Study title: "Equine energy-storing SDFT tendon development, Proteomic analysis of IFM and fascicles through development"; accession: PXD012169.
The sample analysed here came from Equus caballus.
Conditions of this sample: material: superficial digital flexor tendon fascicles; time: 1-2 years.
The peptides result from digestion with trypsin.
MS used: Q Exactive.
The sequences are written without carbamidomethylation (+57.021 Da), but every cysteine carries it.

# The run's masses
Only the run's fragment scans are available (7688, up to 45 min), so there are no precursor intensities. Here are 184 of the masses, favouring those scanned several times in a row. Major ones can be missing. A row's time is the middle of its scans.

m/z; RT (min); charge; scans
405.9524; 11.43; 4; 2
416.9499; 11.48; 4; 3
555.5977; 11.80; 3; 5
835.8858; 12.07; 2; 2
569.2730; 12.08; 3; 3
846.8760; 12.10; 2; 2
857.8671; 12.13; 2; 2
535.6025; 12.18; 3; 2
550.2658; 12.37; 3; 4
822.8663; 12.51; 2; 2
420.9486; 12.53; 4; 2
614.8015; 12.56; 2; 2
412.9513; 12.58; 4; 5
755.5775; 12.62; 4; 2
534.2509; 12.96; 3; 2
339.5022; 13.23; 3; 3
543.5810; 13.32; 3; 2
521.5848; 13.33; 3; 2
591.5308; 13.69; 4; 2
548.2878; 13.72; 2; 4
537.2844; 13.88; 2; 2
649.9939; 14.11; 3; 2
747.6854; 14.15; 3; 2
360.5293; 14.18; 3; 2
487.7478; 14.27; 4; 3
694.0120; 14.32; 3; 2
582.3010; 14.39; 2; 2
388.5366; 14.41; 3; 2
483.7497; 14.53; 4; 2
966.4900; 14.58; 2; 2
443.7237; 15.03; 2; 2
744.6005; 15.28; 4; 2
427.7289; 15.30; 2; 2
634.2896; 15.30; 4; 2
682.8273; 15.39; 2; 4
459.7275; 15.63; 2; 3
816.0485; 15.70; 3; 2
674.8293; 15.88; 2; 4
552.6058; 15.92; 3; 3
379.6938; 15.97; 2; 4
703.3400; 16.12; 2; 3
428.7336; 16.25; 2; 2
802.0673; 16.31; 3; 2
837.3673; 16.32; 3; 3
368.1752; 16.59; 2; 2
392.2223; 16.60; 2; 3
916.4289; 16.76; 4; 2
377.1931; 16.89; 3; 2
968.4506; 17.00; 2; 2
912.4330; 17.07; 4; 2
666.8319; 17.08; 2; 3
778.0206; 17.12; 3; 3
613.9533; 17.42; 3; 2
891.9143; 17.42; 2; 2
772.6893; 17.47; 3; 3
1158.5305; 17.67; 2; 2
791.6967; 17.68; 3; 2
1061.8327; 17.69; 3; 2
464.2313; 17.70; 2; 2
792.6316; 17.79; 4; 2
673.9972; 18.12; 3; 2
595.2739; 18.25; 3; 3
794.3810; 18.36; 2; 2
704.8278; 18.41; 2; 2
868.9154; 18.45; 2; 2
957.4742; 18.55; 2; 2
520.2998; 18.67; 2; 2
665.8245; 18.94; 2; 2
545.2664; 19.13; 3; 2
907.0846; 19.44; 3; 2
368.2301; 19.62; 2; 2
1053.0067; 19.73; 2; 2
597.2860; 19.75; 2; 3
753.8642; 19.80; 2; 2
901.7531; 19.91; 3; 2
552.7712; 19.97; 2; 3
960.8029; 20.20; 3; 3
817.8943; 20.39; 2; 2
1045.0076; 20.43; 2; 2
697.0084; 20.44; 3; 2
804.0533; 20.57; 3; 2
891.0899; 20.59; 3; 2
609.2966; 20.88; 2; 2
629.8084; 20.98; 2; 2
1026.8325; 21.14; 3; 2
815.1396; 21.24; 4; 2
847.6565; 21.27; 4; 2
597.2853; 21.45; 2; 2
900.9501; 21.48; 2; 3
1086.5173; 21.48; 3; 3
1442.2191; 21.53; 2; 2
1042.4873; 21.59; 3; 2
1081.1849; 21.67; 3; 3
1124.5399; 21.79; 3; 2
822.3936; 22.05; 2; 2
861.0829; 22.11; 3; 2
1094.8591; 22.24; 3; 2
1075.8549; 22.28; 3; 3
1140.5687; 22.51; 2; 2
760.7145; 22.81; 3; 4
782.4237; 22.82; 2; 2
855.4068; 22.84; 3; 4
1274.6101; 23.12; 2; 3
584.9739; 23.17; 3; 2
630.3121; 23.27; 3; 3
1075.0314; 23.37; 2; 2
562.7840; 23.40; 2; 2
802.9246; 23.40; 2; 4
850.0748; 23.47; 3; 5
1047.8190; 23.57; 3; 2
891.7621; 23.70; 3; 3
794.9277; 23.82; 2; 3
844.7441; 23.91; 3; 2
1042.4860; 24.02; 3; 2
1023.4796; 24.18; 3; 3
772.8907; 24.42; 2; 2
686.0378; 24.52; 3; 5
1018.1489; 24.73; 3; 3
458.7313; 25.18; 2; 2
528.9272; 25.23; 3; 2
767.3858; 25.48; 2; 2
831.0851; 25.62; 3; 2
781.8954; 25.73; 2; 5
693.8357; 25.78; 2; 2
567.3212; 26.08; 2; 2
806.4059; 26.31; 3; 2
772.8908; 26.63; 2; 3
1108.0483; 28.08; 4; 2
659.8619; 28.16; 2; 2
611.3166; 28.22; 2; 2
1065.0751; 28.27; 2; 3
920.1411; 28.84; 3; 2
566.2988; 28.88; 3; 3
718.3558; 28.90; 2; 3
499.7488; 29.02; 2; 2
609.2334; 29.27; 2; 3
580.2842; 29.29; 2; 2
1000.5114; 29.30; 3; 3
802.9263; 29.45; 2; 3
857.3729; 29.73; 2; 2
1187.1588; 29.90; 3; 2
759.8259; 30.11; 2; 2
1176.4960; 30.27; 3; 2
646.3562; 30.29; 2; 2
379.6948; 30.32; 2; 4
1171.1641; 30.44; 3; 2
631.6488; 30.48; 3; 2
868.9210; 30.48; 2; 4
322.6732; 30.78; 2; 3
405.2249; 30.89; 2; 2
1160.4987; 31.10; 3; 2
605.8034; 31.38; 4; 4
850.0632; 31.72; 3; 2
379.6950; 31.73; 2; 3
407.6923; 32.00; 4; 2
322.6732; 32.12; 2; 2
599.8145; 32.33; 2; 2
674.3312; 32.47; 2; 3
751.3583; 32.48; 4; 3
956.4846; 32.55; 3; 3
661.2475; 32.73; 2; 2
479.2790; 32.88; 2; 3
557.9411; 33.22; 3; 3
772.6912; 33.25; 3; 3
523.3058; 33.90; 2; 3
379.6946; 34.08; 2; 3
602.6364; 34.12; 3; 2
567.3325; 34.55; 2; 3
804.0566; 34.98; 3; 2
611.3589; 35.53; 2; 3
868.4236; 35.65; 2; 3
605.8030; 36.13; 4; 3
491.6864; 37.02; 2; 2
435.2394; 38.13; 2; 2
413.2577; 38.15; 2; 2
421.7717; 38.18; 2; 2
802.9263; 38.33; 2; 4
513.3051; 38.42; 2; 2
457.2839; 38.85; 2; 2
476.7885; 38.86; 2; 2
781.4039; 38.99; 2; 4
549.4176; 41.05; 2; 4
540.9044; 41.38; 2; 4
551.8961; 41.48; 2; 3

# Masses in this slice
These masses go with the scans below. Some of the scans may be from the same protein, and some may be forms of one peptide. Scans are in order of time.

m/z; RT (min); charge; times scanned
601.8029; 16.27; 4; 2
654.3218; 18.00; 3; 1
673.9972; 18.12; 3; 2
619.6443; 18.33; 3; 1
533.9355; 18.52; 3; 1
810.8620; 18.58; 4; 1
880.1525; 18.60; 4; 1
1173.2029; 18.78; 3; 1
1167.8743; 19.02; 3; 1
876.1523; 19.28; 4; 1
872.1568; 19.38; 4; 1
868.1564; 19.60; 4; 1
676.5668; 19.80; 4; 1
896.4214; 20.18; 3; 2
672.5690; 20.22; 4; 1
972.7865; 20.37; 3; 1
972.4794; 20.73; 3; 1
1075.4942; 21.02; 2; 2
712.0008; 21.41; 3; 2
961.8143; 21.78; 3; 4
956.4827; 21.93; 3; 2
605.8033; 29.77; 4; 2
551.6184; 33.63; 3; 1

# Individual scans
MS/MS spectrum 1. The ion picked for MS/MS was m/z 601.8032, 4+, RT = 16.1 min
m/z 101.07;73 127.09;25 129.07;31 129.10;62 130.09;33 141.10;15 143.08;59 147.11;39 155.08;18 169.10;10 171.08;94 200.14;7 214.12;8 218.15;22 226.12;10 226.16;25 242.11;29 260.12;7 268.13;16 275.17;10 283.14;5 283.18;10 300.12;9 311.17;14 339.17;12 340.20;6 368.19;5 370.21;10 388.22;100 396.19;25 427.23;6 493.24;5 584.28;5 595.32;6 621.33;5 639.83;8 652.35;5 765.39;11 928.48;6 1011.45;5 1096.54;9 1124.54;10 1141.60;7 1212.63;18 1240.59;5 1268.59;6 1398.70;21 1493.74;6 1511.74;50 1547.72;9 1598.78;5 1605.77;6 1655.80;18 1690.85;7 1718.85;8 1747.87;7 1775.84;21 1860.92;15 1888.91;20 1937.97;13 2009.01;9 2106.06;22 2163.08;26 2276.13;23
Ions assigned: [(147.11, "y(1) +K"), (218.15, "y(2) +A"), (275.17, "y(3) +G"), (388.22, "y(4) +P(+15.99)"), (928.48, "y(10)"), (1141.60, "y(12) +GR"), (1212.63, "y(13) +A"), (1398.70, "y(15) +GE"), (1511.74, "y(16) +P(+15.99)"), (1598.78, "y(17) +S"), (1655.80, "y(18) +G"), (1937.97, "y(21) +GPK"), (2009.01, "y(22) +A"), (2106.06, "y(23) +P"), (2163.08, "y(24) +G"), (2276.13, "y(25) +P(+15.99)"), (129.07, "b(2) +GA"), (242.11, "b(3) +P(+15.99)"), (396.19, "b(5) +GP"), (1775.84, "b(20)"), (129.10, "y(1)-H2O"), (130.09, "y(1)-NH3"), (200.14, "y(2)-H2O"), (370.21, "y(4)-H2O"), (1493.74, "y(16)-H2O"), (101.07, "a(2)"), (214.12, "a(3)"), (368.19, "a(5)"), (127.09, "GP-CO internal"), (141.10, "PA-CO internal"), (143.08, "P(+15.99)G-CO internal"), (155.08, "GP internal"), (169.10, "PA internal"), (171.08, "P(+15.99)G internal"), (226.12, "GPA internal"), (226.16, "PK internal"), (268.13, "P(+15.99)GP internal"), (283.14, "GPAG internal"), (283.18, "GPK internal"), (300.12, "P(+15.99)GE internal"), (339.17, "AP(+15.99)GP internal"), (340.20, "GPKG internal"), (493.24, "P(+15.99)GPAGP internal"), (584.28, "P(+15.99)GEAGR internal")]
Putative peptide: GAP(+15.99)GPAGPKGSP(+15.99)GEAGRP(+15.99)GEAGLP(+15.99)GAK
Match confidence: tentative
Other candidates: GAPGP(+15.99)AGPKGSP(+15.99)GEAGRP(+15.99)GEAGLP(+15.99)GAK [speculative]
Same sequence; the site is what is uncertain.
Source protein: Collagen type I alpha 1 chain (COL1A1, A0A9L0RB71), if the peptide is right

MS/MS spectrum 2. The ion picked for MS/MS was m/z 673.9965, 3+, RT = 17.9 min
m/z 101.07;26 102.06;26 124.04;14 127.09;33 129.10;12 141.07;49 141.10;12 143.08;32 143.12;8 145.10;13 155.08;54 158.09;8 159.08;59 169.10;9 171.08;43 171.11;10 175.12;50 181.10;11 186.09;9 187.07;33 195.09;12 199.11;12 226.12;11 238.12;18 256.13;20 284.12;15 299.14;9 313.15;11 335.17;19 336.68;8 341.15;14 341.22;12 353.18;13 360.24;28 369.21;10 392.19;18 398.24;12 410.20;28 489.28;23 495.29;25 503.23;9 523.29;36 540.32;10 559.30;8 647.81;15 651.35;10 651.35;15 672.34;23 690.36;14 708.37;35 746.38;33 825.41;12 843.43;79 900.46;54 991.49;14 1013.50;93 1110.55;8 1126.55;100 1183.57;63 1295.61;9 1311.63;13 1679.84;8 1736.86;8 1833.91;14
Ions assigned: [(175.12, "y(1) +R"), (360.24, "y(3) +GK"), (489.28, "y(4) +E"), (746.38, "y(7) +AGE"), (843.43, "y(8) +P"), (900.46, "y(9) +G"), (1013.50, "y(10) +P(+15.99)"), (1126.55, "y(11) +P(+15.99)"), (1183.57, "y(12) +G"), (1311.63, "y(13) +Q"), (1679.84, "y(17)"), (1736.86, "y(18) +G"), (1833.91, "y(19) +P"), (187.07, "b(2) +GE"), (284.12, "b(3) +P"), (341.15, "b(4) +G"), (158.09, "y(1)-NH3"), (647.81, "y(13)-NH3++"), (159.08, "a(2)"), (256.13, "a(3)"), (313.15, "a(4)"), (127.09, "PG-CO internal"), (141.10, "PA-CO internal"), (143.08, "GP(+15.99)-CO internal"), (143.12, "GI-CO internal"), (155.08, "PG internal"), (169.10, "PA internal"), (171.08, "GP(+15.99) internal"), (171.11, "GI internal"), (181.10, "PT-H2O internal"), (186.09, "QG internal"), (199.11, "PT internal"), (226.12, "GPA internal"), (299.14, "QGP(+15.99) internal"), (353.18, "PGPT internal"), (369.21, "PTGI internal"), (410.20, "PGPTG internal"), (523.29, "PGPTGI internal"), (101.07, "imm Q"), (102.06, "imm E")]
Putative peptide: GEPGPTGIQGP(+15.99)P(+15.99)GPAGEEGKR
Match confidence: fair
Source protein: Collagen type I alpha 1 chain (COL1A1, A0A9L0RB71), if the peptide is right

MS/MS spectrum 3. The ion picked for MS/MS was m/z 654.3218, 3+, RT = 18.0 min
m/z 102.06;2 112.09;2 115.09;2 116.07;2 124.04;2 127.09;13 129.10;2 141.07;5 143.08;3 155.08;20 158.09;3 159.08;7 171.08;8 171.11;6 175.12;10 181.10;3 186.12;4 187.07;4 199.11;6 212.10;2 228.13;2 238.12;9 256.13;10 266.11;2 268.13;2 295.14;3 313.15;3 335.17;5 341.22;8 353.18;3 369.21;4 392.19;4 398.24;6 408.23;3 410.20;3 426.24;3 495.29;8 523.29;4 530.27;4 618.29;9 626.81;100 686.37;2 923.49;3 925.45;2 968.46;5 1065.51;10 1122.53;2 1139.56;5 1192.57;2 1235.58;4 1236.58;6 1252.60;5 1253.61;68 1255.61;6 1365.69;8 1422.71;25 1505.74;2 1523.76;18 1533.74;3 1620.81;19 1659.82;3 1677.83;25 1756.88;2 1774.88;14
Ions assigned: [(175.12, "y(1) +R"), (530.27, "y(6)"), (686.37, "y(7) +R"), (1139.56, "y(12)"), (1252.60, "y(13) +P(+15.99)"), (626.81, "y(13)++"), (1365.69, "y(14) +L"), (1422.71, "y(15) +G"), (1523.76, "y(16) +T"), (1620.81, "y(17) +P"), (1677.83, "y(18) +G"), (1774.88, "y(19) +P"), (187.07, "b(2) +GE"), (158.09, "y(1)-NH3"), (335.17, "y(7)-NH3++"), (968.46, "y(10)-NH3"), (1065.51, "y(11)-NH3"), (1122.53, "y(12)-NH3"), (1235.58, "y(13)-NH3"), (618.29, "y(13)-NH3++"), (1505.74, "y(16)-H2O"), (1659.82, "y(18)-H2O"), (1756.88, "y(19)-H2O"), (266.11, "b(3)-H2O"), (159.08, "a(2)"), (256.13, "a(3)"), (127.09, "PG-CO internal"), (143.08, "P(+15.99)G-CO internal"), (155.08, "PG internal"), (171.08, "P(+15.99)G internal"), (171.11, "GL internal"), (181.10, "PT-H2O internal"), (199.11, "PT internal"), (268.13, "P(+15.99)GP internal"), (313.15, "GPTG internal"), (353.18, "PGPT internal"), (369.21, "PTGL internal"), (410.20, "PGPTG internal"), (523.29, "PGPTGL internal"), (102.06, "imm E"), (112.09, "imm R-NH3"), (1236.58, "y(13)-NH3 isotope")]
Putative peptide: GEPGPTGLP(+15.99)GPP(+15.99)GERGGP(+15.99)GAR
Match confidence: fair
Source protein: Collagen type I alpha 1 chain (COL1A1, A0A9L0RB71), if the peptide is right

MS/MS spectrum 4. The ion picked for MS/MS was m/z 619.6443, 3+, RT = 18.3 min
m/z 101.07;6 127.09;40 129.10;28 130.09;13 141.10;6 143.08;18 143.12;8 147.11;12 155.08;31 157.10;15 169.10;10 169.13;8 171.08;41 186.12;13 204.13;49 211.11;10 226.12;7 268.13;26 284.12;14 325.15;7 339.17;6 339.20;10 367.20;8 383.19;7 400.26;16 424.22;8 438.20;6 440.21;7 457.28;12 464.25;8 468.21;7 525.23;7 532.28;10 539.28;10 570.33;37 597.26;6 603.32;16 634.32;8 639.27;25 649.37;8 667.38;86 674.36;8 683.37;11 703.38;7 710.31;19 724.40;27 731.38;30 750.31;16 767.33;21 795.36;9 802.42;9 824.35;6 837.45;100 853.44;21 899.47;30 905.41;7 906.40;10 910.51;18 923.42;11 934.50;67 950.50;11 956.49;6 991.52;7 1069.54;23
Ions assigned: [(147.11, "y(1) +K"), (204.13, "y(2) +G"), (400.26, "y(4) +PV"), (457.28, "y(5) +G"), (570.33, "y(6) +P(+15.99)"), (667.38, "y(7) +P"), (724.40, "y(8) +G"), (837.45, "y(9) +P(+15.99)"), (934.50, "y(10) +P"), (991.52, "y(11) +G"), (157.10, "b(2) +VG"), (383.19, "b(4) +P(+15.99)P(+15.99)"), (440.21, "b(5) +G"), (795.36, "b(9)"), (923.42, "b(11) +AG"), (130.09, "y(1)-NH3"), (186.12, "y(2)-H2O"), (905.41, "b(11)-H2O"), (906.40, "b(11)-NH3"), (129.10, "a(2)"), (127.09, "GP-CO internal"), (143.08, "GP(+15.99)-CO internal"), (155.08, "GP internal"), (171.08, "GP(+15.99) internal"), (211.11, "PP(+15.99) internal"), (226.12, "AGP internal"), (268.13, "P(+15.99)GP internal"), (284.12, "GP(+15.99)P(+15.99) internal"), (325.15, "GPP(+15.99)G internal"), (339.17, "AGPP(+15.99) internal"), (367.20, "P(+15.99)GPV internal"), (424.22, "P(+15.99)GPVG internal"), (438.20, "P(+15.99)GPP(+15.99)G internal"), (464.25, "PP(+15.99)GPV internal"), (468.21, "P(+15.99)P(+15.99)GPS internal"), (525.23, "P(+15.99)P(+15.99)GPSG internal")]
Putative peptide: VGP(+15.99)P(+15.99)GPSGNAGPP(+15.99)GPP(+15.99)GPVGK
Match confidence: tentative
Other candidates: VGPP(+15.99)GP(+15.99)SGNAGPP(+15.99)GPP(+15.99)GPVGK [speculative]
Same sequence; the site is what is uncertain.
Source protein: Collagen type I alpha 1 chain (COL1A1, A0A9L0RB71), if the peptide is right

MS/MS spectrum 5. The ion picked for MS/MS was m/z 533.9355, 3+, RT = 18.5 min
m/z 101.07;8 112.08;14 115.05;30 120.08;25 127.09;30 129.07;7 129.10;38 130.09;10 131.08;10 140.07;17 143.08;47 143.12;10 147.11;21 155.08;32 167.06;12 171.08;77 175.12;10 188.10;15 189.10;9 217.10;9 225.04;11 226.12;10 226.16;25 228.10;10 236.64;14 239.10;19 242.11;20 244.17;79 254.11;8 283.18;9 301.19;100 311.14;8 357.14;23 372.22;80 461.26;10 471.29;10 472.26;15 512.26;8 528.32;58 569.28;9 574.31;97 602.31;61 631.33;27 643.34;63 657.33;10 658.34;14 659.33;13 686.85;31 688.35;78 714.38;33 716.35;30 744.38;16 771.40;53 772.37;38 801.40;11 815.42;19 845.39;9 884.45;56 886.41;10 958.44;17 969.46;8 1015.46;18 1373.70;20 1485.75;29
Ions assigned: [(147.11, "y(1) +K"), (244.17, "y(2) +P"), (301.19, "y(3) +G"), (372.22, "y(4) +A"), (471.29, "y(5) +V"), (528.32, "y(6) +G"), (643.34, "y(7) +D"), (714.38, "y(8) +A"), (771.40, "y(9) +G"), (884.45, "y(10) +P(+15.99)"), (658.34, "y(14)++"), (686.85, "y(15)++ +G"), (1485.75, "y(16) +P(+15.99)"), (115.05, "b(2) +GG"), (228.10, "b(3) +P(+15.99)"), (512.26, "b(6) +GAR"), (569.28, "b(7) +G"), (716.35, "b(8) +F"), (886.41, "b(10) +P(+15.99)G"), (129.10, "y(1)-H2O"), (130.09, "y(1)-NH3"), (226.16, "y(2)-H2O"), (283.18, "y(3)-H2O"), (688.35, "a(8)"), (101.07, "GA-CO internal"), (127.09, "GP-CO internal"), (129.07, "GA internal"), (143.08, "GP(+15.99)-CO internal"), (155.08, "GP internal"), (171.08, "GP(+15.99) internal"), (226.12, "AGP internal"), (242.11, "P(+15.99)GA internal"), (357.14, "P(+15.99)GAD internal"), (602.31, "P(+15.99)GARGF internal"), (120.08, "imm F")]
Putative peptide: GGP(+15.99)GARGFP(+15.99)GADGVAGPK
Match confidence: good
Source protein: Collagen type I alpha 1 chain (COL1A1, A0A9L0RB71)

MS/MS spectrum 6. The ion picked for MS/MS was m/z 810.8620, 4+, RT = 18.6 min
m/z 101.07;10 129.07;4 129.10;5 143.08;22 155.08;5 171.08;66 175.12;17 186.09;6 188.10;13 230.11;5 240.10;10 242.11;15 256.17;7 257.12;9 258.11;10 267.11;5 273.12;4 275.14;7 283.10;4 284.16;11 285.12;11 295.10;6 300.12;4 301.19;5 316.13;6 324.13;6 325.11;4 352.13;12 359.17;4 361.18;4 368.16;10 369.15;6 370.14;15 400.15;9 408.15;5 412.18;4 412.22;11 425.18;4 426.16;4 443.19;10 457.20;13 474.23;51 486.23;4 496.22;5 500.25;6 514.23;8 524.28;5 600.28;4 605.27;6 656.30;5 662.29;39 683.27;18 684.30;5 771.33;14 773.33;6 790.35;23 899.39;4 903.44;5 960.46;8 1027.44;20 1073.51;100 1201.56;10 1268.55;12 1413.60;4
Ions assigned: [(175.12, "y(1) +R"), (361.18, "y(3) +GE"), (474.23, "y(4) +P(+15.99)"), (605.27, "y(5) +M"), (662.29, "y(6) +G"), (790.35, "y(7) +Q"), (903.44, "y(8) +L"), (960.46, "y(9) +G"), (1073.51, "y(10) +P(+15.99)"), (1201.56, "y(12) +GA"), (316.13, "b(4)"), (1413.60, "b(17)"), (457.20, "y(4)-NH3"), (773.33, "y(7)-NH3"), (369.15, "b(5)-H2O"), (370.14, "b(5)-NH3"), (129.07, "GA internal"), (143.08, "P(+15.99)G-CO internal"), (171.08, "P(+15.99)G internal"), (186.09, "QG internal"), (240.10, "P(+15.99)GS-H2O internal"), (242.11, "GAP(+15.99) internal"), (257.12, "QGA internal"), (258.11, "P(+15.99)GS internal"), (273.12, "GSQ internal"), (284.16, "P(+15.99)GL internal"), (285.12, "P(+15.99)GN internal"), (300.12, "P(+15.99)GE internal"), (400.15, "P(+15.99)GND internal"), (412.18, "P(+15.99)GAP(+15.99)G internal"), (412.22, "P(+15.99)GLQ internal"), (443.19, "P(+15.99)GSQG internal"), (514.23, "P(+15.99)GSQGA internal"), (600.28, "P(+15.99)GLQGM internal"), (101.07, "imm Q")]
Putative peptide: GSNGAP(+15.99)GNDGAKGDAGAP(+15.99)GAP(+15.99)GSQGAP(+15.99)GLQGMP(+15.99)GER
Match confidence: speculative
Source protein: Collagen type I alpha 1 chain (COL1A1, A0A9L0RB71), if the peptide is right

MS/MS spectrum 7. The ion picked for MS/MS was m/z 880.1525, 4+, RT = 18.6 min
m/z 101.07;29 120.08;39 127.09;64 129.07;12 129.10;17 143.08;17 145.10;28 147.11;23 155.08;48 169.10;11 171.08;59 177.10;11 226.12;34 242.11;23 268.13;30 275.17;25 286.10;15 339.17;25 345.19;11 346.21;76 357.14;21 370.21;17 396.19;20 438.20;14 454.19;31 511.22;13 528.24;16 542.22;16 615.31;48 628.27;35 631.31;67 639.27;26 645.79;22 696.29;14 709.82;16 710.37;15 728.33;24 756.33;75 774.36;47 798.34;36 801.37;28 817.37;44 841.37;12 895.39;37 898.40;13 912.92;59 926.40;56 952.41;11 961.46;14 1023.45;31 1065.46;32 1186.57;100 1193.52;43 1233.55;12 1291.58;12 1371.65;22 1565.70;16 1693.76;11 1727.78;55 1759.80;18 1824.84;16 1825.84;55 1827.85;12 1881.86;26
Ions assigned: [(147.11, "y(1) +K"), (275.17, "y(3) +GA"), (346.21, "y(4) +A"), (631.31, "y(7) +P(+15.99)GD"), (817.37, "y(9) +GE"), (1186.57, "y(13)"), (1371.65, "y(15) +GQ"), (1727.78, "y(19)"), (1824.84, "y(20) +P"), (912.92, "y(20)++"), (1881.86, "y(21) +G"), (129.07, "b(2) +GA"), (242.11, "b(3) +P(+15.99)"), (756.33, "b(8)"), (926.40, "b(10) +P(+15.99)G"), (1023.45, "b(11) +P"), (1193.52, "b(13) +P(+15.99)G"), (645.79, "b(14)++ +P"), (709.82, "b(16)++ +AG"), (1565.70, "b(17) +F"), (1693.76, "b(19) +AG"), (129.10, "y(1)-H2O"), (1065.46, "b(24)-NH3++"), (101.07, "a(2)"), (728.33, "a(8)"), (898.40, "a(10)"), (127.09, "GP-CO internal"), (143.08, "P(+15.99)G-CO internal"), (155.08, "GP internal"), (169.10, "PA internal"), (171.08, "P(+15.99)G internal"), (226.12, "GPA internal"), (268.13, "P(+15.99)GP internal"), (286.10, "P(+15.99)GD internal"), (339.17, "P(+15.99)GPA internal"), (357.14, "AP(+15.99)GD internal"), (370.21, "P(+15.99)GAK internal"), (396.19, "P(+15.99)GPAG internal"), (438.20, "P(+15.99)GPP(+15.99)G internal"), (454.19, "PP(+15.99)GAD internal"), (511.22, "PP(+15.99)GADG internal"), (542.22, "P(+15.99)GADGQ internal"), (628.27, "P(+15.99)GDRGE internal"), (120.08, "imm F")]
Putative peptide: GAP(+15.99)GDRGEP(+15.99)GPP(+15.99)GPAGFAGPP(+15.99)GADGQP(+15.99)GAKGEP(+15.99)GDAGAK
Match confidence: speculative
Source protein: Collagen type I alpha 1 chain (COL1A1, A0A9L0RB71), if the peptide is right

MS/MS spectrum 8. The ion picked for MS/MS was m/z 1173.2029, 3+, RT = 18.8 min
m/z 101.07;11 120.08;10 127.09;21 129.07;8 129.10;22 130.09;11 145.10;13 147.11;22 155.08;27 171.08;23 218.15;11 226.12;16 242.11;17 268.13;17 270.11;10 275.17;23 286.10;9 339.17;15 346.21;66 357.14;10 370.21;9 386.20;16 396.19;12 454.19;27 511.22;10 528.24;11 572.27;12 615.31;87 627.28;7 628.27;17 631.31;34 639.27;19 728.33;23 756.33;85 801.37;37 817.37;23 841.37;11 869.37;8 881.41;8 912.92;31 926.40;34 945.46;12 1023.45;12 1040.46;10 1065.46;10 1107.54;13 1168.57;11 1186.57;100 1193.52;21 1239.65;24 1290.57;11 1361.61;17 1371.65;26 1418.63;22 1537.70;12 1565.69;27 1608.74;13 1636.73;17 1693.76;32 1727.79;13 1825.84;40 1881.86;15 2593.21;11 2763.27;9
Ions assigned: [(147.11, "y(1) +K"), (218.15, "y(2) +A"), (275.17, "y(3) +G"), (346.21, "y(4) +A"), (631.31, "y(7) +P(+15.99)GD"), (817.37, "y(9) +GE"), (945.46, "y(10) +K"), (1186.57, "y(13) +P(+15.99)GA"), (1371.65, "y(15) +GQ"), (1727.79, "y(19)"), (912.92, "y(20)++ +P"), (1881.86, "y(21) +G"), (129.07, "b(2) +GA"), (242.11, "b(3) +P(+15.99)"), (627.28, "b(7)"), (756.33, "b(8) +E"), (869.37, "b(9) +P(+15.99)"), (926.40, "b(10) +G"), (1023.45, "b(11) +P"), (1193.52, "b(13) +P(+15.99)G"), (1290.57, "b(14) +P"), (1361.61, "b(15) +A"), (1418.63, "b(16) +G"), (1565.69, "b(17) +F"), (1636.73, "b(18) +A"), (1693.76, "b(19) +G"), (129.10, "y(1)-H2O"), (130.09, "y(1)-NH3"), (1168.57, "y(13)-H2O"), (1065.46, "b(24)-NH3++"), (101.07, "a(2)"), (728.33, "a(8)"), (1537.70, "a(17)"), (1608.74, "a(18)"), (127.09, "GP-CO internal"), (155.08, "GP internal"), (171.08, "P(+15.99)G internal"), (226.12, "GPA internal"), (268.13, "P(+15.99)GP internal"), (286.10, "P(+15.99)GD internal"), (339.17, "P(+15.99)GPA internal"), (357.14, "AP(+15.99)GD internal"), (370.21, "P(+15.99)GAK internal"), (386.20, "AKGE internal"), (396.19, "P(+15.99)GPAG internal"), (454.19, "PP(+15.99)GAD internal"), (511.22, "PP(+15.99)GADG internal"), (628.27, "P(+15.99)GDRGE internal"), (120.08, "imm F")]
Putative peptide: GAP(+15.99)GDRGEP(+15.99)GPP(+15.99)GPAGFAGPP(+15.99)GADGQP(+15.99)GAKGEP(+15.99)GDAGAK
Match confidence: fair
Source protein: Collagen type I alpha 1 chain (COL1A1, A0A9L0RB71), if the peptide is right

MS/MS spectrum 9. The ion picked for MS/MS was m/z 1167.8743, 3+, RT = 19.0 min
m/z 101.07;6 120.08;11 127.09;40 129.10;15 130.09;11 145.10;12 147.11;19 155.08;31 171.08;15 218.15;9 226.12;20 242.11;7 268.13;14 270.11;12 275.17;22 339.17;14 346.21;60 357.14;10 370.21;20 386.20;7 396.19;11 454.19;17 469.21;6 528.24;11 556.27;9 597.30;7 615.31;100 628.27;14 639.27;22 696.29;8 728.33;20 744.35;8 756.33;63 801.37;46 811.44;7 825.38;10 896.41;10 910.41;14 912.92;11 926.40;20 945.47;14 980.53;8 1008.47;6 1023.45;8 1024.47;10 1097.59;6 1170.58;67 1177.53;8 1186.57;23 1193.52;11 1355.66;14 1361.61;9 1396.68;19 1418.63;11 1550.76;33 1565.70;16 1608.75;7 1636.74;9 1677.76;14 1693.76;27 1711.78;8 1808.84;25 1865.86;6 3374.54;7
Ions assigned: nothing assigned
Putative peptide: not identified

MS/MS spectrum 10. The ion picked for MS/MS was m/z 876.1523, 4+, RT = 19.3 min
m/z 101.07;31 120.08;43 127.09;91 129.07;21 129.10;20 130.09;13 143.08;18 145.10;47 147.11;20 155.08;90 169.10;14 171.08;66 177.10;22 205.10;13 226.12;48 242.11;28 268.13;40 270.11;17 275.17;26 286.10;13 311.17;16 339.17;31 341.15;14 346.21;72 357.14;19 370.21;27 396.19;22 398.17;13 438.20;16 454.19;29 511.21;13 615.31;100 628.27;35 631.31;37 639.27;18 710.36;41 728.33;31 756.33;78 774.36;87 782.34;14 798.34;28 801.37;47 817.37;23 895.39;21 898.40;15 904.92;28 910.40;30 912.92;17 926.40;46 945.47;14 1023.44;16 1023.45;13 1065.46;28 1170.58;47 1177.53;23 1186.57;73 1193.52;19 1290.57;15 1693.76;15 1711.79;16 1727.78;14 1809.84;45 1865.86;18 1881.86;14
Ions assigned: [(147.11, "y(1) +K"), (275.17, "y(3) +GA"), (346.21, "y(4) +A"), (631.31, "y(7) +P(+15.99)GD"), (817.37, "y(9) +GE"), (945.47, "y(10) +K"), (1170.58, "y(13) +PGA"), (1711.79, "y(19)"), (904.92, "y(20)++ +P"), (1865.86, "y(21) +G"), (129.07, "b(2) +GA"), (242.11, "b(3) +P(+15.99)"), (756.33, "b(8)"), (926.40, "b(10) +P(+15.99)G"), (1023.45, "b(11) +P"), (1193.52, "b(13) +P(+15.99)G"), (1290.57, "b(14) +P"), (1693.76, "b(19)"), (129.10, "y(1)-H2O"), (130.09, "y(1)-NH3"), (1065.46, "b(24)-NH3++"), (101.07, "a(2)"), (728.33, "a(8)"), (898.40, "a(10)"), (226.12, "GPA internal"), (268.13, "P(+15.99)GP internal"), (286.10, "P(+15.99)GD internal"), (339.17, "P(+15.99)GPA internal"), (357.14, "AP(+15.99)GD internal"), (396.19, "P(+15.99)GPAG internal"), (398.17, "DGQP internal"), (438.20, "P(+15.99)GPP(+15.99)G internal"), (454.19, "PP(+15.99)GAD internal"), (511.21, "PP(+15.99)GADG internal"), (628.27, "P(+15.99)GDRGE internal"), (120.08, "imm F")]
Putative peptide: GAP(+15.99)GDRGEP(+15.99)GPP(+15.99)GPAGFAGPP(+15.99)GADGQPGAKGEP(+15.99)GDAGAK
Match confidence: speculative
Other candidates: GAP(+15.99)GDRGEP(+15.99)GPP(+15.99)GPAGFAGPPGADGQP(+15.99)GAKGEP(+15.99)GDAGAK [speculative]
Same sequence; the site is what is uncertain.
Source protein: Collagen type I alpha 1 chain (COL1A1, A0A9L0RB71), if the peptide is right

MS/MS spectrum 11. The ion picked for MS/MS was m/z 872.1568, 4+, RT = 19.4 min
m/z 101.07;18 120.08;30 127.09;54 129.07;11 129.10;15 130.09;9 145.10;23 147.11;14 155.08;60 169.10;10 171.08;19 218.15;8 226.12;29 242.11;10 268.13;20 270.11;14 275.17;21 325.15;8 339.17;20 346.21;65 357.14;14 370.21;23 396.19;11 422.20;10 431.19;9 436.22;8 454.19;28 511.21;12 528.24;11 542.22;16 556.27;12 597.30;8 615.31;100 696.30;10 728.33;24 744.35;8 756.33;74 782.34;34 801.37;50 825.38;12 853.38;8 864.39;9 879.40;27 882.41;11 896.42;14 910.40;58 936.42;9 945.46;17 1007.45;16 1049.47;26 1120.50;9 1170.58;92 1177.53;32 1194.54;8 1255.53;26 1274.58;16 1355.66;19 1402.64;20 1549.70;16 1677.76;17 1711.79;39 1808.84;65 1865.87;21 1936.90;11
Ions assigned: [(147.11, "y(1) +K"), (218.15, "y(2) +A"), (275.17, "y(3) +G"), (346.21, "y(4) +A"), (615.31, "y(7) +PGD"), (744.35, "y(8) +E"), (801.37, "y(9) +G"), (1170.58, "y(13)"), (1355.66, "y(15) +GQ"), (1711.79, "y(19)"), (1808.84, "y(20) +P"), (1865.87, "y(21) +G"), (1936.90, "y(22) +A"), (129.07, "b(2) +GA"), (242.11, "b(3) +P(+15.99)"), (756.33, "b(8)"), (853.38, "b(9) +P"), (910.40, "b(10) +G"), (1007.45, "b(11) +P"), (1120.50, "b(12) +P(+15.99)"), (1177.53, "b(13) +G"), (1274.58, "b(14) +P"), (1402.64, "b(16) +AG"), (1549.70, "b(17) +F"), (1677.76, "b(19) +AG"), (129.10, "y(1)-H2O"), (130.09, "y(1)-NH3"), (597.30, "y(7)-H2O"), (896.42, "y(20)-NH3++"), (879.40, "b(20)-NH3++"), (101.07, "a(2)"), (728.33, "a(8)"), (882.41, "a(10)"), (127.09, "PG-CO internal"), (155.08, "PG internal"), (169.10, "PA internal"), (171.08, "P(+15.99)G internal"), (226.12, "GPA internal"), (268.13, "GPP(+15.99) internal"), (270.11, "PGD internal"), (325.15, "GPP(+15.99)G internal"), (339.17, "P(+15.99)GPA internal"), (357.14, "AP(+15.99)GD internal"), (370.21, "P(+15.99)GAK internal"), (396.19, "P(+15.99)GPAG internal"), (422.20, "PGPP(+15.99)G internal"), (436.22, "PP(+15.99)GPA internal"), (454.19, "PP(+15.99)GAD internal"), (511.21, "PP(+15.99)GADG internal"), (542.22, "P(+15.99)GADGQ internal"), (556.27, "P(+15.99)GAKGE internal"), (120.08, "imm F")]
Putative peptide: GAP(+15.99)GDRGEPGPP(+15.99)GPAGFAGPP(+15.99)GADGQP(+15.99)GAKGEPGDAGAK
Match confidence: fair
Source protein: Collagen type I alpha 1 chain (COL1A1, A0A9L0RB71), if the peptide is right

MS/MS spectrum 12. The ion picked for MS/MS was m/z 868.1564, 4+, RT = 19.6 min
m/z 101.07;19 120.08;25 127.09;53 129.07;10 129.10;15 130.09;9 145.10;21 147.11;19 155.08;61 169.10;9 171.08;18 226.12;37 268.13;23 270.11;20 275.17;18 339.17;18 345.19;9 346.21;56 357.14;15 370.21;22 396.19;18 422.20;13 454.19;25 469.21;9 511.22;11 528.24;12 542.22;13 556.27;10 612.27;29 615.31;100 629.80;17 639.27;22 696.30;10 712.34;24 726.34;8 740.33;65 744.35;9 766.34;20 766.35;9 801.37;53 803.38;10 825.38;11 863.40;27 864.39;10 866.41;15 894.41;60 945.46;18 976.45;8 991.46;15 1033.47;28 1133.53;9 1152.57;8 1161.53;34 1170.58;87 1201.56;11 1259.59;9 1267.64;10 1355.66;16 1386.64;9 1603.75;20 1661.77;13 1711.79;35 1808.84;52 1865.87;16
Ions assigned: nothing assigned
Putative peptide: no peptide assigned

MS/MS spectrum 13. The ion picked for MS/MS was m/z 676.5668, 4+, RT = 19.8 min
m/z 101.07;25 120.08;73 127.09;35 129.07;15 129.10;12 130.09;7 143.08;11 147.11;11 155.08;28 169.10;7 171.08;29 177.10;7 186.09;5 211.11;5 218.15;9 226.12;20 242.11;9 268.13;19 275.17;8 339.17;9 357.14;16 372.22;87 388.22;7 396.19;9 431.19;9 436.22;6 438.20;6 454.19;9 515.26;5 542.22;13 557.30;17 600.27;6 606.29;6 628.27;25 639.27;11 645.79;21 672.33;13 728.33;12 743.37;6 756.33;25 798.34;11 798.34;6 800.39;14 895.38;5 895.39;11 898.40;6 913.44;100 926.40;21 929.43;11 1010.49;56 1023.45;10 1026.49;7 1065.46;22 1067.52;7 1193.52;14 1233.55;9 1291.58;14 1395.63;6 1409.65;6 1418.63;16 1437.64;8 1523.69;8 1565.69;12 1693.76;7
Ions assigned: [(147.11, "y(1) +K"), (218.15, "y(2) +A"), (275.17, "y(3) +G"), (372.22, "y(4) +P"), (557.30, "y(6) +GQ"), (672.33, "y(7) +D"), (743.37, "y(8) +A"), (800.39, "y(9) +G"), (913.44, "y(10) +P(+15.99)"), (1010.49, "y(11) +P"), (1067.52, "y(12) +G"), (129.07, "b(2) +GA"), (242.11, "b(3) +P(+15.99)"), (756.33, "b(8)"), (926.40, "b(10) +P(+15.99)G"), (1023.45, "b(11) +P"), (1193.52, "b(13) +P(+15.99)G"), (645.79, "b(14)++ +P"), (1418.63, "b(16) +AG"), (1565.69, "b(17) +F"), (1693.76, "b(19) +AG"), (129.10, "y(1)-H2O"), (130.09, "y(1)-NH3"), (1065.46, "b(24)-NH3++"), (101.07, "a(2)"), (728.33, "a(8)"), (898.40, "a(10)"), (127.09, "GP-CO internal"), (143.08, "P(+15.99)G-CO internal"), (155.08, "GP internal"), (169.10, "PA internal"), (171.08, "P(+15.99)G internal"), (186.09, "GQ internal"), (211.11, "PP(+15.99) internal"), (226.12, "QP internal"), (268.13, "P(+15.99)GP internal"), (339.17, "P(+15.99)GPA internal"), (357.14, "AP(+15.99)GD internal"), (396.19, "P(+15.99)GPAG internal"), (436.22, "PP(+15.99)GPA internal"), (438.20, "P(+15.99)GPP(+15.99)G internal"), (454.19, "PP(+15.99)GAD internal"), (542.22, "P(+15.99)GADGQ internal"), (628.27, "P(+15.99)GDRGE internal"), (120.08, "imm F")]
Putative peptide: GAP(+15.99)GDRGEP(+15.99)GPP(+15.99)GPAGFAGPP(+15.99)GADGQPGAK
Match confidence: fair
Source protein: Collagen type I alpha 1 chain (COL1A1, A0A9L0RB71), if the peptide is right

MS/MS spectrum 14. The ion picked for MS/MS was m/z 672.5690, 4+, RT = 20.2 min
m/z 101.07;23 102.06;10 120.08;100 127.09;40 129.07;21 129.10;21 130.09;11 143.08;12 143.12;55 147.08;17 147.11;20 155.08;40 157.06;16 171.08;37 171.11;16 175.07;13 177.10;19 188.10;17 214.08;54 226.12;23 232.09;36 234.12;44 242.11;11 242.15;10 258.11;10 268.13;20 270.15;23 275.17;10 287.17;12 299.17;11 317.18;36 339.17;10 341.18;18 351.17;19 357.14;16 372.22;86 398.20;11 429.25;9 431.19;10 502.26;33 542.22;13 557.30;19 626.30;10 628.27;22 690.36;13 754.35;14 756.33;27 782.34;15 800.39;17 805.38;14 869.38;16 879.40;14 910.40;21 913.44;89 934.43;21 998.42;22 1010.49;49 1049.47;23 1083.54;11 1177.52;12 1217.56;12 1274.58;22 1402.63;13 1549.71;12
Ions assigned: [(147.11, "y(1) +K"), (275.17, "y(3) +GA"), (372.22, "y(4) +P"), (557.30, "y(6) +GQ"), (800.39, "y(9) +GAD"), (913.44, "y(10) +P(+15.99)"), (1010.49, "y(11) +P"), (129.07, "b(2) +GA"), (242.11, "b(3) +P(+15.99)"), (756.33, "b(8)"), (910.40, "b(10) +PG"), (1177.52, "b(13) +PP(+15.99)G"), (1274.58, "b(14) +P"), (1402.63, "b(16) +AG"), (1549.71, "b(17) +F"), (129.10, "y(1)-H2O"), (130.09, "y(1)-NH3"), (879.40, "b(20)-NH3++"), (101.07, "a(2)"), (226.12, "GPA internal"), (268.13, "GPP(+15.99) internal"), (339.17, "P(+15.99)GPA internal"), (357.14, "AP(+15.99)GD internal"), (542.22, "P(+15.99)GADGQ internal"), (628.27, "P(+15.99)GDRGE internal"), (102.06, "imm E"), (120.08, "imm F")]
Putative peptide: GAP(+15.99)GDRGEPGPP(+15.99)GPAGFAGPP(+15.99)GADGQPGAK
Match confidence: tentative
Other candidates: GAP(+15.99)GDRGEP(+15.99)GPPGPAGFAGPP(+15.99)GADGQPGAK [speculative]
Same sequence; the site is what is uncertain.
Source protein: Collagen type I alpha 1 chain (COL1A1, A0A9L0RB71), if the peptide is right

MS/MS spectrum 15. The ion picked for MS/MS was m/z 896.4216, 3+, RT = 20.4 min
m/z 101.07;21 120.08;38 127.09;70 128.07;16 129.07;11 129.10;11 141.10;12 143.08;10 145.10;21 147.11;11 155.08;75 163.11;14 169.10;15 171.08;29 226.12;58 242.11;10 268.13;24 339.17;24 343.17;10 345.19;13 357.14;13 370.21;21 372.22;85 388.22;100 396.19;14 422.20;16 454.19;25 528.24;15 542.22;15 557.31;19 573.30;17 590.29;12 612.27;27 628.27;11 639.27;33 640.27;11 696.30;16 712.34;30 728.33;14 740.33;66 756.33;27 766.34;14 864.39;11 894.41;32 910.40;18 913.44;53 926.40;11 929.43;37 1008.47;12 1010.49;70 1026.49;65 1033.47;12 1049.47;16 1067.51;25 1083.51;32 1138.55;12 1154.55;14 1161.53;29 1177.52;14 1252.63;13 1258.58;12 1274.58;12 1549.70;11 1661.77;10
Ions assigned: [(147.11, "y(1) +K"), (388.22, "y(4) +P(+15.99)GA"), (573.30, "y(6) +GQ"), (929.43, "y(10)"), (1026.49, "y(11) +P"), (1083.51, "y(12) +G"), (1154.55, "y(13) +A"), (129.07, "b(2) +GA"), (226.12, "b(3) +P"), (740.33, "b(8)"), (894.41, "b(10) +PG"), (1161.53, "b(13) +PP(+15.99)G"), (1258.58, "b(14) +P"), (1661.77, "b(19)"), (129.10, "y(1)-H2O"), (370.21, "y(4)-H2O"), (1008.47, "y(11)-H2O"), (1049.47, "b(24)-NH3++"), (101.07, "a(2)"), (712.34, "a(8)"), (242.11, "P(+15.99)GA internal"), (268.13, "GPP(+15.99) internal"), (339.17, "P(+15.99)GPA internal"), (343.17, "RGE internal"), (357.14, "P(+15.99)GAD internal"), (396.19, "P(+15.99)GPAG internal"), (422.20, "PGPP(+15.99)G internal"), (454.19, "PP(+15.99)GAD internal"), (542.22, "P(+15.99)GADGQ internal"), (612.27, "PGDRGE internal"), (120.08, "imm F")]
Putative peptide: GAPGDRGEPGPP(+15.99)GPAGFAGPP(+15.99)GADGQP(+15.99)GAK
Match confidence: speculative
Other candidates: GAPGDRGEP(+15.99)GPPGPAGFAGPP(+15.99)GADGQP(+15.99)GAK [speculative]; GAP(+15.99)GDRGEPGPPGPAGFAGPP(+15.99)GADGQP(+15.99)GAK [speculative]
Same sequence; the site is what is uncertain.
Source protein: Collagen type I alpha 1 chain (COL1A1, A0A9L0RB71), if the peptide is right

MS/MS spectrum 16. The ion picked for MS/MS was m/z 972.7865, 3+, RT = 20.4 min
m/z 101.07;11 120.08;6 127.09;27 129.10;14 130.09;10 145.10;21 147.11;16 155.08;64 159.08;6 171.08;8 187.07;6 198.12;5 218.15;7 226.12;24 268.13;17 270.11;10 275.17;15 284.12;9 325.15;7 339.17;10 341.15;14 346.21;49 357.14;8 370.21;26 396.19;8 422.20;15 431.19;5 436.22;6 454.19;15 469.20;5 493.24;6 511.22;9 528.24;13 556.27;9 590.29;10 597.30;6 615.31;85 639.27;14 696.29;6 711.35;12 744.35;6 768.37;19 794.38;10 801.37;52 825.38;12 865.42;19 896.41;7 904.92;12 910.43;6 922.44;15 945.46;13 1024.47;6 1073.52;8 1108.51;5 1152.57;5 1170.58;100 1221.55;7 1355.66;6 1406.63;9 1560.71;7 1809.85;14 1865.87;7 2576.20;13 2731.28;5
Ions assigned: nothing assigned
Putative peptide: unidentified

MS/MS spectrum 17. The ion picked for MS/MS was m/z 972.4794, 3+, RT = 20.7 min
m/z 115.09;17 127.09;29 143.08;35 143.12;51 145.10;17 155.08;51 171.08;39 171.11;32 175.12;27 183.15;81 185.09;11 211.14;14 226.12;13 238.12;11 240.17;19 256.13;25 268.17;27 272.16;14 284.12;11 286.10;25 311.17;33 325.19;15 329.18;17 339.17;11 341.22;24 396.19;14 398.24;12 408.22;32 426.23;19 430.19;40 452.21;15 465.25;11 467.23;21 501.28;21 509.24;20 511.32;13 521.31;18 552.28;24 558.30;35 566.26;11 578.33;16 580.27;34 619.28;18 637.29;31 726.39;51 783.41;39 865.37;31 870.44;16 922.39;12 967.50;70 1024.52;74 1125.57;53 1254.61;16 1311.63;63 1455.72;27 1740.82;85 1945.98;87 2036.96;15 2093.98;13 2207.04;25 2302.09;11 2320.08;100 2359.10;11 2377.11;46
Ions assigned: [(175.12, "y(1) +R"), (501.28, "y(5)"), (558.30, "y(6) +G"), (726.39, "y(8) +PA"), (783.41, "y(9) +G"), (870.44, "y(10) +S"), (967.50, "y(11) +P"), (1024.52, "y(12) +G"), (1125.57, "y(13) +T"), (1254.61, "y(14) +E"), (1311.63, "y(15) +G"), (2036.96, "y(23)"), (2093.98, "y(24) +G"), (2207.04, "y(25) +P(+15.99)"), (2320.08, "y(26) +P(+15.99)"), (2377.11, "y(27) +G"), (171.11, "b(2) +GL"), (272.16, "b(3) +T"), (329.18, "b(4) +G"), (426.23, "b(5) +P"), (2302.09, "y(26)-H2O"), (2359.10, "y(27)-H2O"), (311.17, "b(4)-H2O"), (408.22, "b(5)-H2O"), (521.31, "b(6)-H2O"), (578.33, "b(7)-H2O"), (143.12, "a(2)"), (398.24, "a(5)"), (127.09, "GP-CO internal"), (143.08, "GP(+15.99)-CO internal"), (155.08, "GP internal"), (171.08, "GP(+15.99) internal"), (183.15, "PI-CO internal"), (185.09, "P(+15.99)A internal"), (211.14, "PI internal"), (226.12, "GPA internal"), (238.12, "TGP-H2O internal"), (256.13, "TGP internal"), (268.17, "GPI internal"), (284.12, "GP(+15.99)P(+15.99) internal"), (286.10, "P(+15.99)GD internal"), (325.19, "GPIG internal"), (339.17, "PSGP internal"), (430.19, "DKGE internal"), (467.23, "PSGPAG internal")]
Putative peptide: GLTGPIGP(+15.99)P(+15.99)GP(+15.99)AGAP(+15.99)GDKGETGPSGPAGPTGAR
Match confidence: speculative
Source protein: Collagen type I alpha 1 chain (COL1A1, A0A9L0RB71), if the peptide is right

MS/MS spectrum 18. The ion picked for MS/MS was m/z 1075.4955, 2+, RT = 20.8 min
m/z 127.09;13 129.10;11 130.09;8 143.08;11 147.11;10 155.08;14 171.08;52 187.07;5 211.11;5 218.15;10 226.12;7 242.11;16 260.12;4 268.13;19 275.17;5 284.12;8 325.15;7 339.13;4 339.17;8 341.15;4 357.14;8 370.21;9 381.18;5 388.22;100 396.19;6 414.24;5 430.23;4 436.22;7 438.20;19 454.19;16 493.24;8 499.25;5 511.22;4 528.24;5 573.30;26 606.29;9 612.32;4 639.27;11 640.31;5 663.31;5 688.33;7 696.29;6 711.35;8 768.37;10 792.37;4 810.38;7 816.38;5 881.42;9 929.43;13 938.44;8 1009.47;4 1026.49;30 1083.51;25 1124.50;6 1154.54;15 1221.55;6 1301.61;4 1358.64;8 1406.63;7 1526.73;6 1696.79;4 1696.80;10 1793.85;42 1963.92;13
Ions assigned: [(147.11, "y(1) +K"), (218.15, "y(2) +A"), (275.17, "y(3) +G"), (388.22, "y(4) +P(+15.99)"), (573.30, "y(6) +GQ"), (688.33, "y(7) +D"), (816.38, "y(9) +GA"), (929.43, "y(10) +P(+15.99)"), (1026.49, "y(11) +P"), (1083.51, "y(12) +G"), (1154.54, "y(13) +A"), (1301.61, "y(14) +F"), (1358.64, "y(15) +G"), (1526.73, "y(17) +PA"), (792.37, "y(18)++ +G"), (1696.79, "y(19) +P(+15.99)"), (1793.85, "y(20) +P"), (1963.92, "y(22) +P(+15.99)G"), (187.07, "b(2) +GE"), (357.14, "b(4) +P(+15.99)G"), (454.19, "b(5) +P"), (1124.50, "b(13)"), (1221.55, "b(14) +P"), (129.10, "y(1)-H2O"), (130.09, "y(1)-NH3"), (370.21, "y(4)-H2O"), (499.25, "y(5)-NH3"), (339.13, "b(4)-H2O"), (127.09, "GP-CO internal"), (143.08, "P(+15.99)G-CO internal"), (155.08, "GP internal"), (171.08, "P(+15.99)G internal"), (211.11, "PP(+15.99) internal"), (226.12, "GPA internal"), (242.11, "QP(+15.99) internal"), (268.13, "P(+15.99)GP internal"), (325.15, "GPP(+15.99)G internal"), (339.17, "P(+15.99)GPA internal"), (381.18, "P(+15.99)GPP(+15.99) internal"), (396.19, "P(+15.99)GPAG internal"), (436.22, "PP(+15.99)GPA internal"), (438.20, "P(+15.99)GPP(+15.99)G internal"), (493.24, "PP(+15.99)GPAG internal"), (511.22, "PP(+15.99)GADG internal")]
Putative peptide: GEP(+15.99)GPP(+15.99)GPAGFAGPP(+15.99)GADGQP(+15.99)GAK
Match confidence: fair
Source protein: Collagen type I alpha 1 chain (COL1A1, A0A9L0RB71), if the peptide is right

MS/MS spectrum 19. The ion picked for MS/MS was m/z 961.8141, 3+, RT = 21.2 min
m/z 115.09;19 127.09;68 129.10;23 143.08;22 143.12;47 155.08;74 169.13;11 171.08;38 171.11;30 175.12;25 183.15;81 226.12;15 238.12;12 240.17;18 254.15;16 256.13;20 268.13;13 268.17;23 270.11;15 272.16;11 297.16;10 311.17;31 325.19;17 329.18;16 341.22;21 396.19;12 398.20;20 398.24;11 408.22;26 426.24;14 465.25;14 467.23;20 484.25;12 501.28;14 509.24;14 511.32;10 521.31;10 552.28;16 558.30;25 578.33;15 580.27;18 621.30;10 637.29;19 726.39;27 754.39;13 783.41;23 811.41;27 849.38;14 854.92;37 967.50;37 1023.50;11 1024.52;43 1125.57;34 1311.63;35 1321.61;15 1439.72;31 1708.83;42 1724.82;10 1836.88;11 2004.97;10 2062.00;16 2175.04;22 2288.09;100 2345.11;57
Ions assigned: [(175.12, "y(1) +R"), (501.28, "y(5)"), (558.30, "y(6) +G"), (726.39, "y(8) +PA"), (783.41, "y(9) +G"), (967.50, "y(11) +PS"), (484.25, "y(11)++"), (1024.52, "y(12) +G"), (1125.57, "y(13) +T"), (1311.63, "y(15) +GE"), (1439.72, "y(16) +K"), (1708.83, "y(19) +PGD"), (854.92, "y(19)++"), (1836.88, "y(21) +GA"), (2004.97, "y(23) +PA"), (2062.00, "y(24) +G"), (2175.04, "y(25) +P(+15.99)"), (2288.09, "y(26) +P(+15.99)"), (2345.11, "y(27) +G"), (171.11, "b(2) +GL"), (272.16, "b(3) +T"), (329.18, "b(4) +G"), (426.24, "b(5) +P"), (254.15, "b(3)-H2O"), (311.17, "b(4)-H2O"), (408.22, "b(5)-H2O"), (521.31, "b(6)-H2O"), (578.33, "b(7)-H2O"), (143.12, "a(2)"), (398.24, "a(5)"), (127.09, "GP-CO internal"), (143.08, "GP(+15.99)-CO internal"), (155.08, "GP internal"), (171.08, "GP(+15.99) internal"), (226.12, "GPA internal"), (238.12, "TGP-H2O internal"), (256.13, "TGP internal"), (268.13, "P(+15.99)GP internal"), (268.17, "GPI internal"), (270.11, "PGD internal"), (297.16, "PAGA internal"), (325.19, "GPIG internal"), (396.19, "P(+15.99)GPAG internal"), (398.20, "PGDK internal"), (467.23, "P(+15.99)GPAGA internal"), (509.24, "P(+15.99)P(+15.99)GPAG internal")]
Putative peptide: GLTGPIGP(+15.99)P(+15.99)GPAGAPGDKGETGPSGPAGPTGAR
Match confidence: fair
Other candidates: GLTGPIGPP(+15.99)GP(+15.99)AGAPGDKGETGPSGPAGPTGAR [speculative]
Same sequence; the site is what is uncertain.
Source protein: Collagen type I alpha 1 chain (COL1A1, A0A9L0RB71), if the peptide is right

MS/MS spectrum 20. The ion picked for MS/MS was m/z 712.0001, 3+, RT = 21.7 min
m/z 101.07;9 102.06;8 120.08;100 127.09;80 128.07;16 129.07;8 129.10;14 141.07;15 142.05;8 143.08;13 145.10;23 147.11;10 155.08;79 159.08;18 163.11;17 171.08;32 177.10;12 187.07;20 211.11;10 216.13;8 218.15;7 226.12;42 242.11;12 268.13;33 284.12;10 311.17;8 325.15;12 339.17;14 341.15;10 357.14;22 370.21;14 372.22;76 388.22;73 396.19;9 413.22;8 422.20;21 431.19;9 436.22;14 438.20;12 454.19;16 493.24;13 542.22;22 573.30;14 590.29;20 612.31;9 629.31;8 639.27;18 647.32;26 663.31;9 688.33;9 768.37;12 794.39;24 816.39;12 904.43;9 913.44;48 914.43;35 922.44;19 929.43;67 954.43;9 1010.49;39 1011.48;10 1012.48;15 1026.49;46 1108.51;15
Ions assigned: [(147.11, "y(1) +K"), (218.15, "y(2) +A"), (388.22, "y(4) +P(+15.99)G"), (573.30, "y(6) +GQ"), (688.33, "y(7) +D"), (816.39, "y(9) +GA"), (929.43, "y(10) +P(+15.99)"), (1026.49, "y(11) +P"), (187.07, "b(2) +GE"), (284.12, "b(3) +P"), (341.15, "b(4) +G"), (438.20, "b(5) +P"), (1108.51, "b(13)"), (129.10, "y(1)-H2O"), (370.21, "y(4)-H2O"), (159.08, "a(2)"), (226.12, "GPA internal"), (242.11, "P(+15.99)GA internal"), (268.13, "GPP(+15.99) internal"), (325.15, "GPP(+15.99)G internal"), (339.17, "P(+15.99)GPA internal"), (357.14, "P(+15.99)GAD internal"), (396.19, "P(+15.99)GPAG internal"), (422.20, "PGPP(+15.99)G internal"), (436.22, "PP(+15.99)GPA internal"), (454.19, "PP(+15.99)GAD internal"), (493.24, "PP(+15.99)GPAG internal"), (542.22, "P(+15.99)GADGQ internal"), (101.07, "imm Q"), (102.06, "imm E"), (120.08, "imm F")]
Putative peptide: GEPGPP(+15.99)GPAGFAGPP(+15.99)GADGQP(+15.99)GAK
Match confidence: tentative
Other candidates: GEP(+15.99)GPPGPAGFAGPP(+15.99)GADGQP(+15.99)GAK [speculative]
Same sequence; the site is what is uncertain.
Source protein: Collagen type I alpha 1 chain (COL1A1, A0A9L0RB71), if the peptide is right

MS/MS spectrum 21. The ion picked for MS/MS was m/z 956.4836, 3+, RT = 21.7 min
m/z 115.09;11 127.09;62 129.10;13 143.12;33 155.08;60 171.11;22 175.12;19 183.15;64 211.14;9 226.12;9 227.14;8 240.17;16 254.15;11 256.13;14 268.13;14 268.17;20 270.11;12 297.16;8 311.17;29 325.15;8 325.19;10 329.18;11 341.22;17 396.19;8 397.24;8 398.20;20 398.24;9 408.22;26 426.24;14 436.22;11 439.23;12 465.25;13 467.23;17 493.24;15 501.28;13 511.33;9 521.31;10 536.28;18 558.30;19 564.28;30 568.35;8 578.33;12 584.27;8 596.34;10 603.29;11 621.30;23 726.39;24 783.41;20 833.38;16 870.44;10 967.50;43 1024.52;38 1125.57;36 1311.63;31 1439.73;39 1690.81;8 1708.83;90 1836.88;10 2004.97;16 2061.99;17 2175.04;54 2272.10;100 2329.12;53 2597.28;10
Ions assigned: [(175.12, "y(1) +R"), (501.28, "y(5)"), (558.30, "y(6) +G"), (726.39, "y(8) +PA"), (783.41, "y(9) +G"), (870.44, "y(10) +S"), (967.50, "y(11) +P"), (1024.52, "y(12) +G"), (1125.57, "y(13) +T"), (1311.63, "y(15) +GE"), (1439.73, "y(16) +K"), (1708.83, "y(19) +PGD"), (1836.88, "y(21) +GA"), (2004.97, "y(23) +PA"), (2061.99, "y(24) +G"), (2175.04, "y(25) +P(+15.99)"), (2272.10, "y(26) +P"), (2329.12, "y(27) +G"), (171.11, "b(2) +GL"), (329.18, "b(4) +TG"), (426.24, "b(5) +P"), (596.34, "b(7) +IG"), (1690.81, "y(19)-H2O"), (254.15, "b(3)-H2O"), (311.17, "b(4)-H2O"), (408.22, "b(5)-H2O"), (521.31, "b(6)-H2O"), (578.33, "b(7)-H2O"), (143.12, "a(2)"), (398.24, "a(5)"), (568.35, "a(7)"), (127.09, "GP-CO internal"), (155.08, "GP internal"), (183.15, "PI-CO internal"), (211.14, "PI internal"), (226.12, "GPA internal"), (256.13, "TGP internal"), (268.13, "GPP(+15.99) internal"), (268.17, "GPI internal"), (270.11, "PGD internal"), (297.16, "PAGA internal"), (325.15, "GPP(+15.99)G internal"), (325.19, "GPIG internal"), (396.19, "P(+15.99)GPAG internal"), (398.20, "PGDK internal"), (436.22, "PP(+15.99)GPA internal"), (467.23, "P(+15.99)GPAGA internal"), (493.24, "PP(+15.99)GPAG internal"), (584.27, "PGDKGE internal")]
Putative peptide: GLTGPIGPP(+15.99)GPAGAPGDKGETGPSGPAGPTGAR
Match confidence: good
Source protein: Collagen type I alpha 1 chain (COL1A1, A0A9L0RB71)

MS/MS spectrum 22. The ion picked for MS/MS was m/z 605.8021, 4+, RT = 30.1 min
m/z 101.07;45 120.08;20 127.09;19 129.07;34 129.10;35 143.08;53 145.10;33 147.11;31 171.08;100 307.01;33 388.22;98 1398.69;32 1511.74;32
Ions assigned: [(147.11, "y(1) +K"), (388.22, "y(4) +P(+15.99)GA"), (1398.69, "y(15)"), (1511.74, "y(16) +P(+15.99)"), (129.07, "b(2) +GA"), (129.10, "y(1)-H2O"), (101.07, "a(2)"), (143.08, "P(+15.99)G-CO internal"), (171.08, "P(+15.99)G internal")]
Putative peptide: GAP(+15.99)GP(+15.99)AGPKGSP(+15.99)GEAGRP(+15.99)GEAGLP(+15.99)GAK
Match confidence: speculative
Other candidates: GAP(+15.99)GPAGP(+15.99)KGSP(+15.99)GEAGRP(+15.99)GEAGLP(+15.99)GAK [speculative]
Same sequence; the site is what is uncertain.
Source protein: Collagen type I alpha 1 chain (COL1A1, A0A9L0RB71), if the peptide is right

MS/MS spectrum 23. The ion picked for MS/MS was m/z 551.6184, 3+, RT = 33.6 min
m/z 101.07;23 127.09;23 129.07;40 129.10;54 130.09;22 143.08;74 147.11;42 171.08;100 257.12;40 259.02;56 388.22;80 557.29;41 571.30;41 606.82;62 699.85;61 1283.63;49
Ions assigned: [(147.11, "y(1) +K"), (388.22, "y(4) +AGP(+15.99)"), (557.29, "y(11)++"), (1283.63, "y(13) +P(+15.99)G"), (129.07, "b(2) +GA"), (257.12, "b(4) +AG"), (129.10, "y(1)-H2O"), (130.09, "y(1)-NH3"), (101.07, "a(2)"), (143.08, "AA internal"), (171.08, "P(+15.99)G internal")]
Putative peptide: GAAGLP(+15.99)GPKGDRGDAGP(+15.99)K
Match confidence: speculative
Source protein: Collagen type I alpha 1 chain (COL1A1, A0A9L0RB71), if the peptide is right

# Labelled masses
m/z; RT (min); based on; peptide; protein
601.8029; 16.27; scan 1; GAP(+15.99)GPAGPKGSP(+15.99)GEAGRP(+15.99)GEAGLP(+15.99)GAK (only a guess); COL1A1, if the peptide is right
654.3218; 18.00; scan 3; GEPGPTGLP(+15.99)GPP(+15.99)GERGGP(+15.99)GAR (uncertain); COL1A1, if the peptide is right
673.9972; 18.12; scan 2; GEPGPTGIQGP(+15.99)P(+15.99)GPAGEEGKR (uncertain); COL1A1, if the peptide is right
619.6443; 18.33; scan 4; VGP(+15.99)P(+15.99)GPSGNAGPP(+15.99)GPP(+15.99)GPVGK (only a guess); COL1A1, if the peptide is right
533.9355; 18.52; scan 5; GGP(+15.99)GARGFP(+15.99)GADGVAGPK; COL1A1
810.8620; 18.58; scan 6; GSNGAP(+15.99)GNDGAKGDAGAP(+15.99)GAP(+15.99)GSQGAP(+15.99)GLQGMP(+15.99)GER (only a guess); COL1A1, if the peptide is right
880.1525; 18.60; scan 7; GAP(+15.99)GDRGEP(+15.99)GPP(+15.99)GPAGFAGPP(+15.99)GADGQP(+15.99)GAKGEP(+15.99)GDAGAK (only a guess); COL1A1, if the peptide is right
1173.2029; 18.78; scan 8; GAP(+15.99)GDRGEP(+15.99)GPP(+15.99)GPAGFAGPP(+15.99)GADGQP(+15.99)GAKGEP(+15.99)GDAGAK (uncertain); COL1A1, if the peptide is right
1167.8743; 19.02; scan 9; unlabelled; -
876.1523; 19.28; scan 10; GAP(+15.99)GDRGEP(+15.99)GPP(+15.99)GPAGFAGPP(+15.99)GADGQPGAKGEP(+15.99)GDAGAK (only a guess); COL1A1, if the peptide is right
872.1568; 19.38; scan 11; GAP(+15.99)GDRGEPGPP(+15.99)GPAGFAGPP(+15.99)GADGQP(+15.99)GAKGEPGDAGAK (uncertain); COL1A1, if the peptide is right
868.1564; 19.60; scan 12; unlabelled; -
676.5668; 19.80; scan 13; GAP(+15.99)GDRGEP(+15.99)GPP(+15.99)GPAGFAGPP(+15.99)GADGQPGAK (uncertain); COL1A1, if the peptide is right
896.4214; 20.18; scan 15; GAPGDRGEPGPP(+15.99)GPAGFAGPP(+15.99)GADGQP(+15.99)GAK (only a guess); COL1A1, if the peptide is right
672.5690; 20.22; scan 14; GAP(+15.99)GDRGEPGPP(+15.99)GPAGFAGPP(+15.99)GADGQPGAK (uncertain); COL1A1, if the peptide is right
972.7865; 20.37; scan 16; unlabelled; -
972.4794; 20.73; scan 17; GLTGPIGP(+15.99)P(+15.99)GP(+15.99)AGAP(+15.99)GDKGETGPSGPAGPTGAR (only a guess); COL1A1, if the peptide is right
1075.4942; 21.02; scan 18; GEP(+15.99)GPP(+15.99)GPAGFAGPP(+15.99)GADGQP(+15.99)GAK (uncertain); COL1A1, if the peptide is right
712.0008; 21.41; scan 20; GEPGPP(+15.99)GPAGFAGPP(+15.99)GADGQP(+15.99)GAK (only a guess); COL1A1, if the peptide is right
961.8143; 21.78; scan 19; GLTGPIGP(+15.99)P(+15.99)GPAGAPGDKGETGPSGPAGPTGAR (uncertain); COL1A1, if the peptide is right
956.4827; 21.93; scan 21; GLTGPIGPP(+15.99)GPAGAPGDKGETGPSGPAGPTGAR; COL1A1
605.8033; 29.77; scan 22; GAP(+15.99)GP(+15.99)AGPKGSP(+15.99)GEAGRP(+15.99)GEAGLP(+15.99)GAK (only a guess); COL1A1, if the peptide is right
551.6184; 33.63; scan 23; GAAGLP(+15.99)GPKGDRGDAGP(+15.99)K (only a guess); COL1A1, if the peptide is right

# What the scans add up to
- Scans 5 and 21: 2 peptides of Collagen type I alpha 1 chain (COL1A1, A0A9L0RB71). These scans cover residues 479-496 and 755-787 of its 1455 residues. Scans 1, 2, 3, 4, 6, 7, 8, 10, 11, 13, 14, 15, 17, 18, 19, 20, 22 and 23 may belong here too.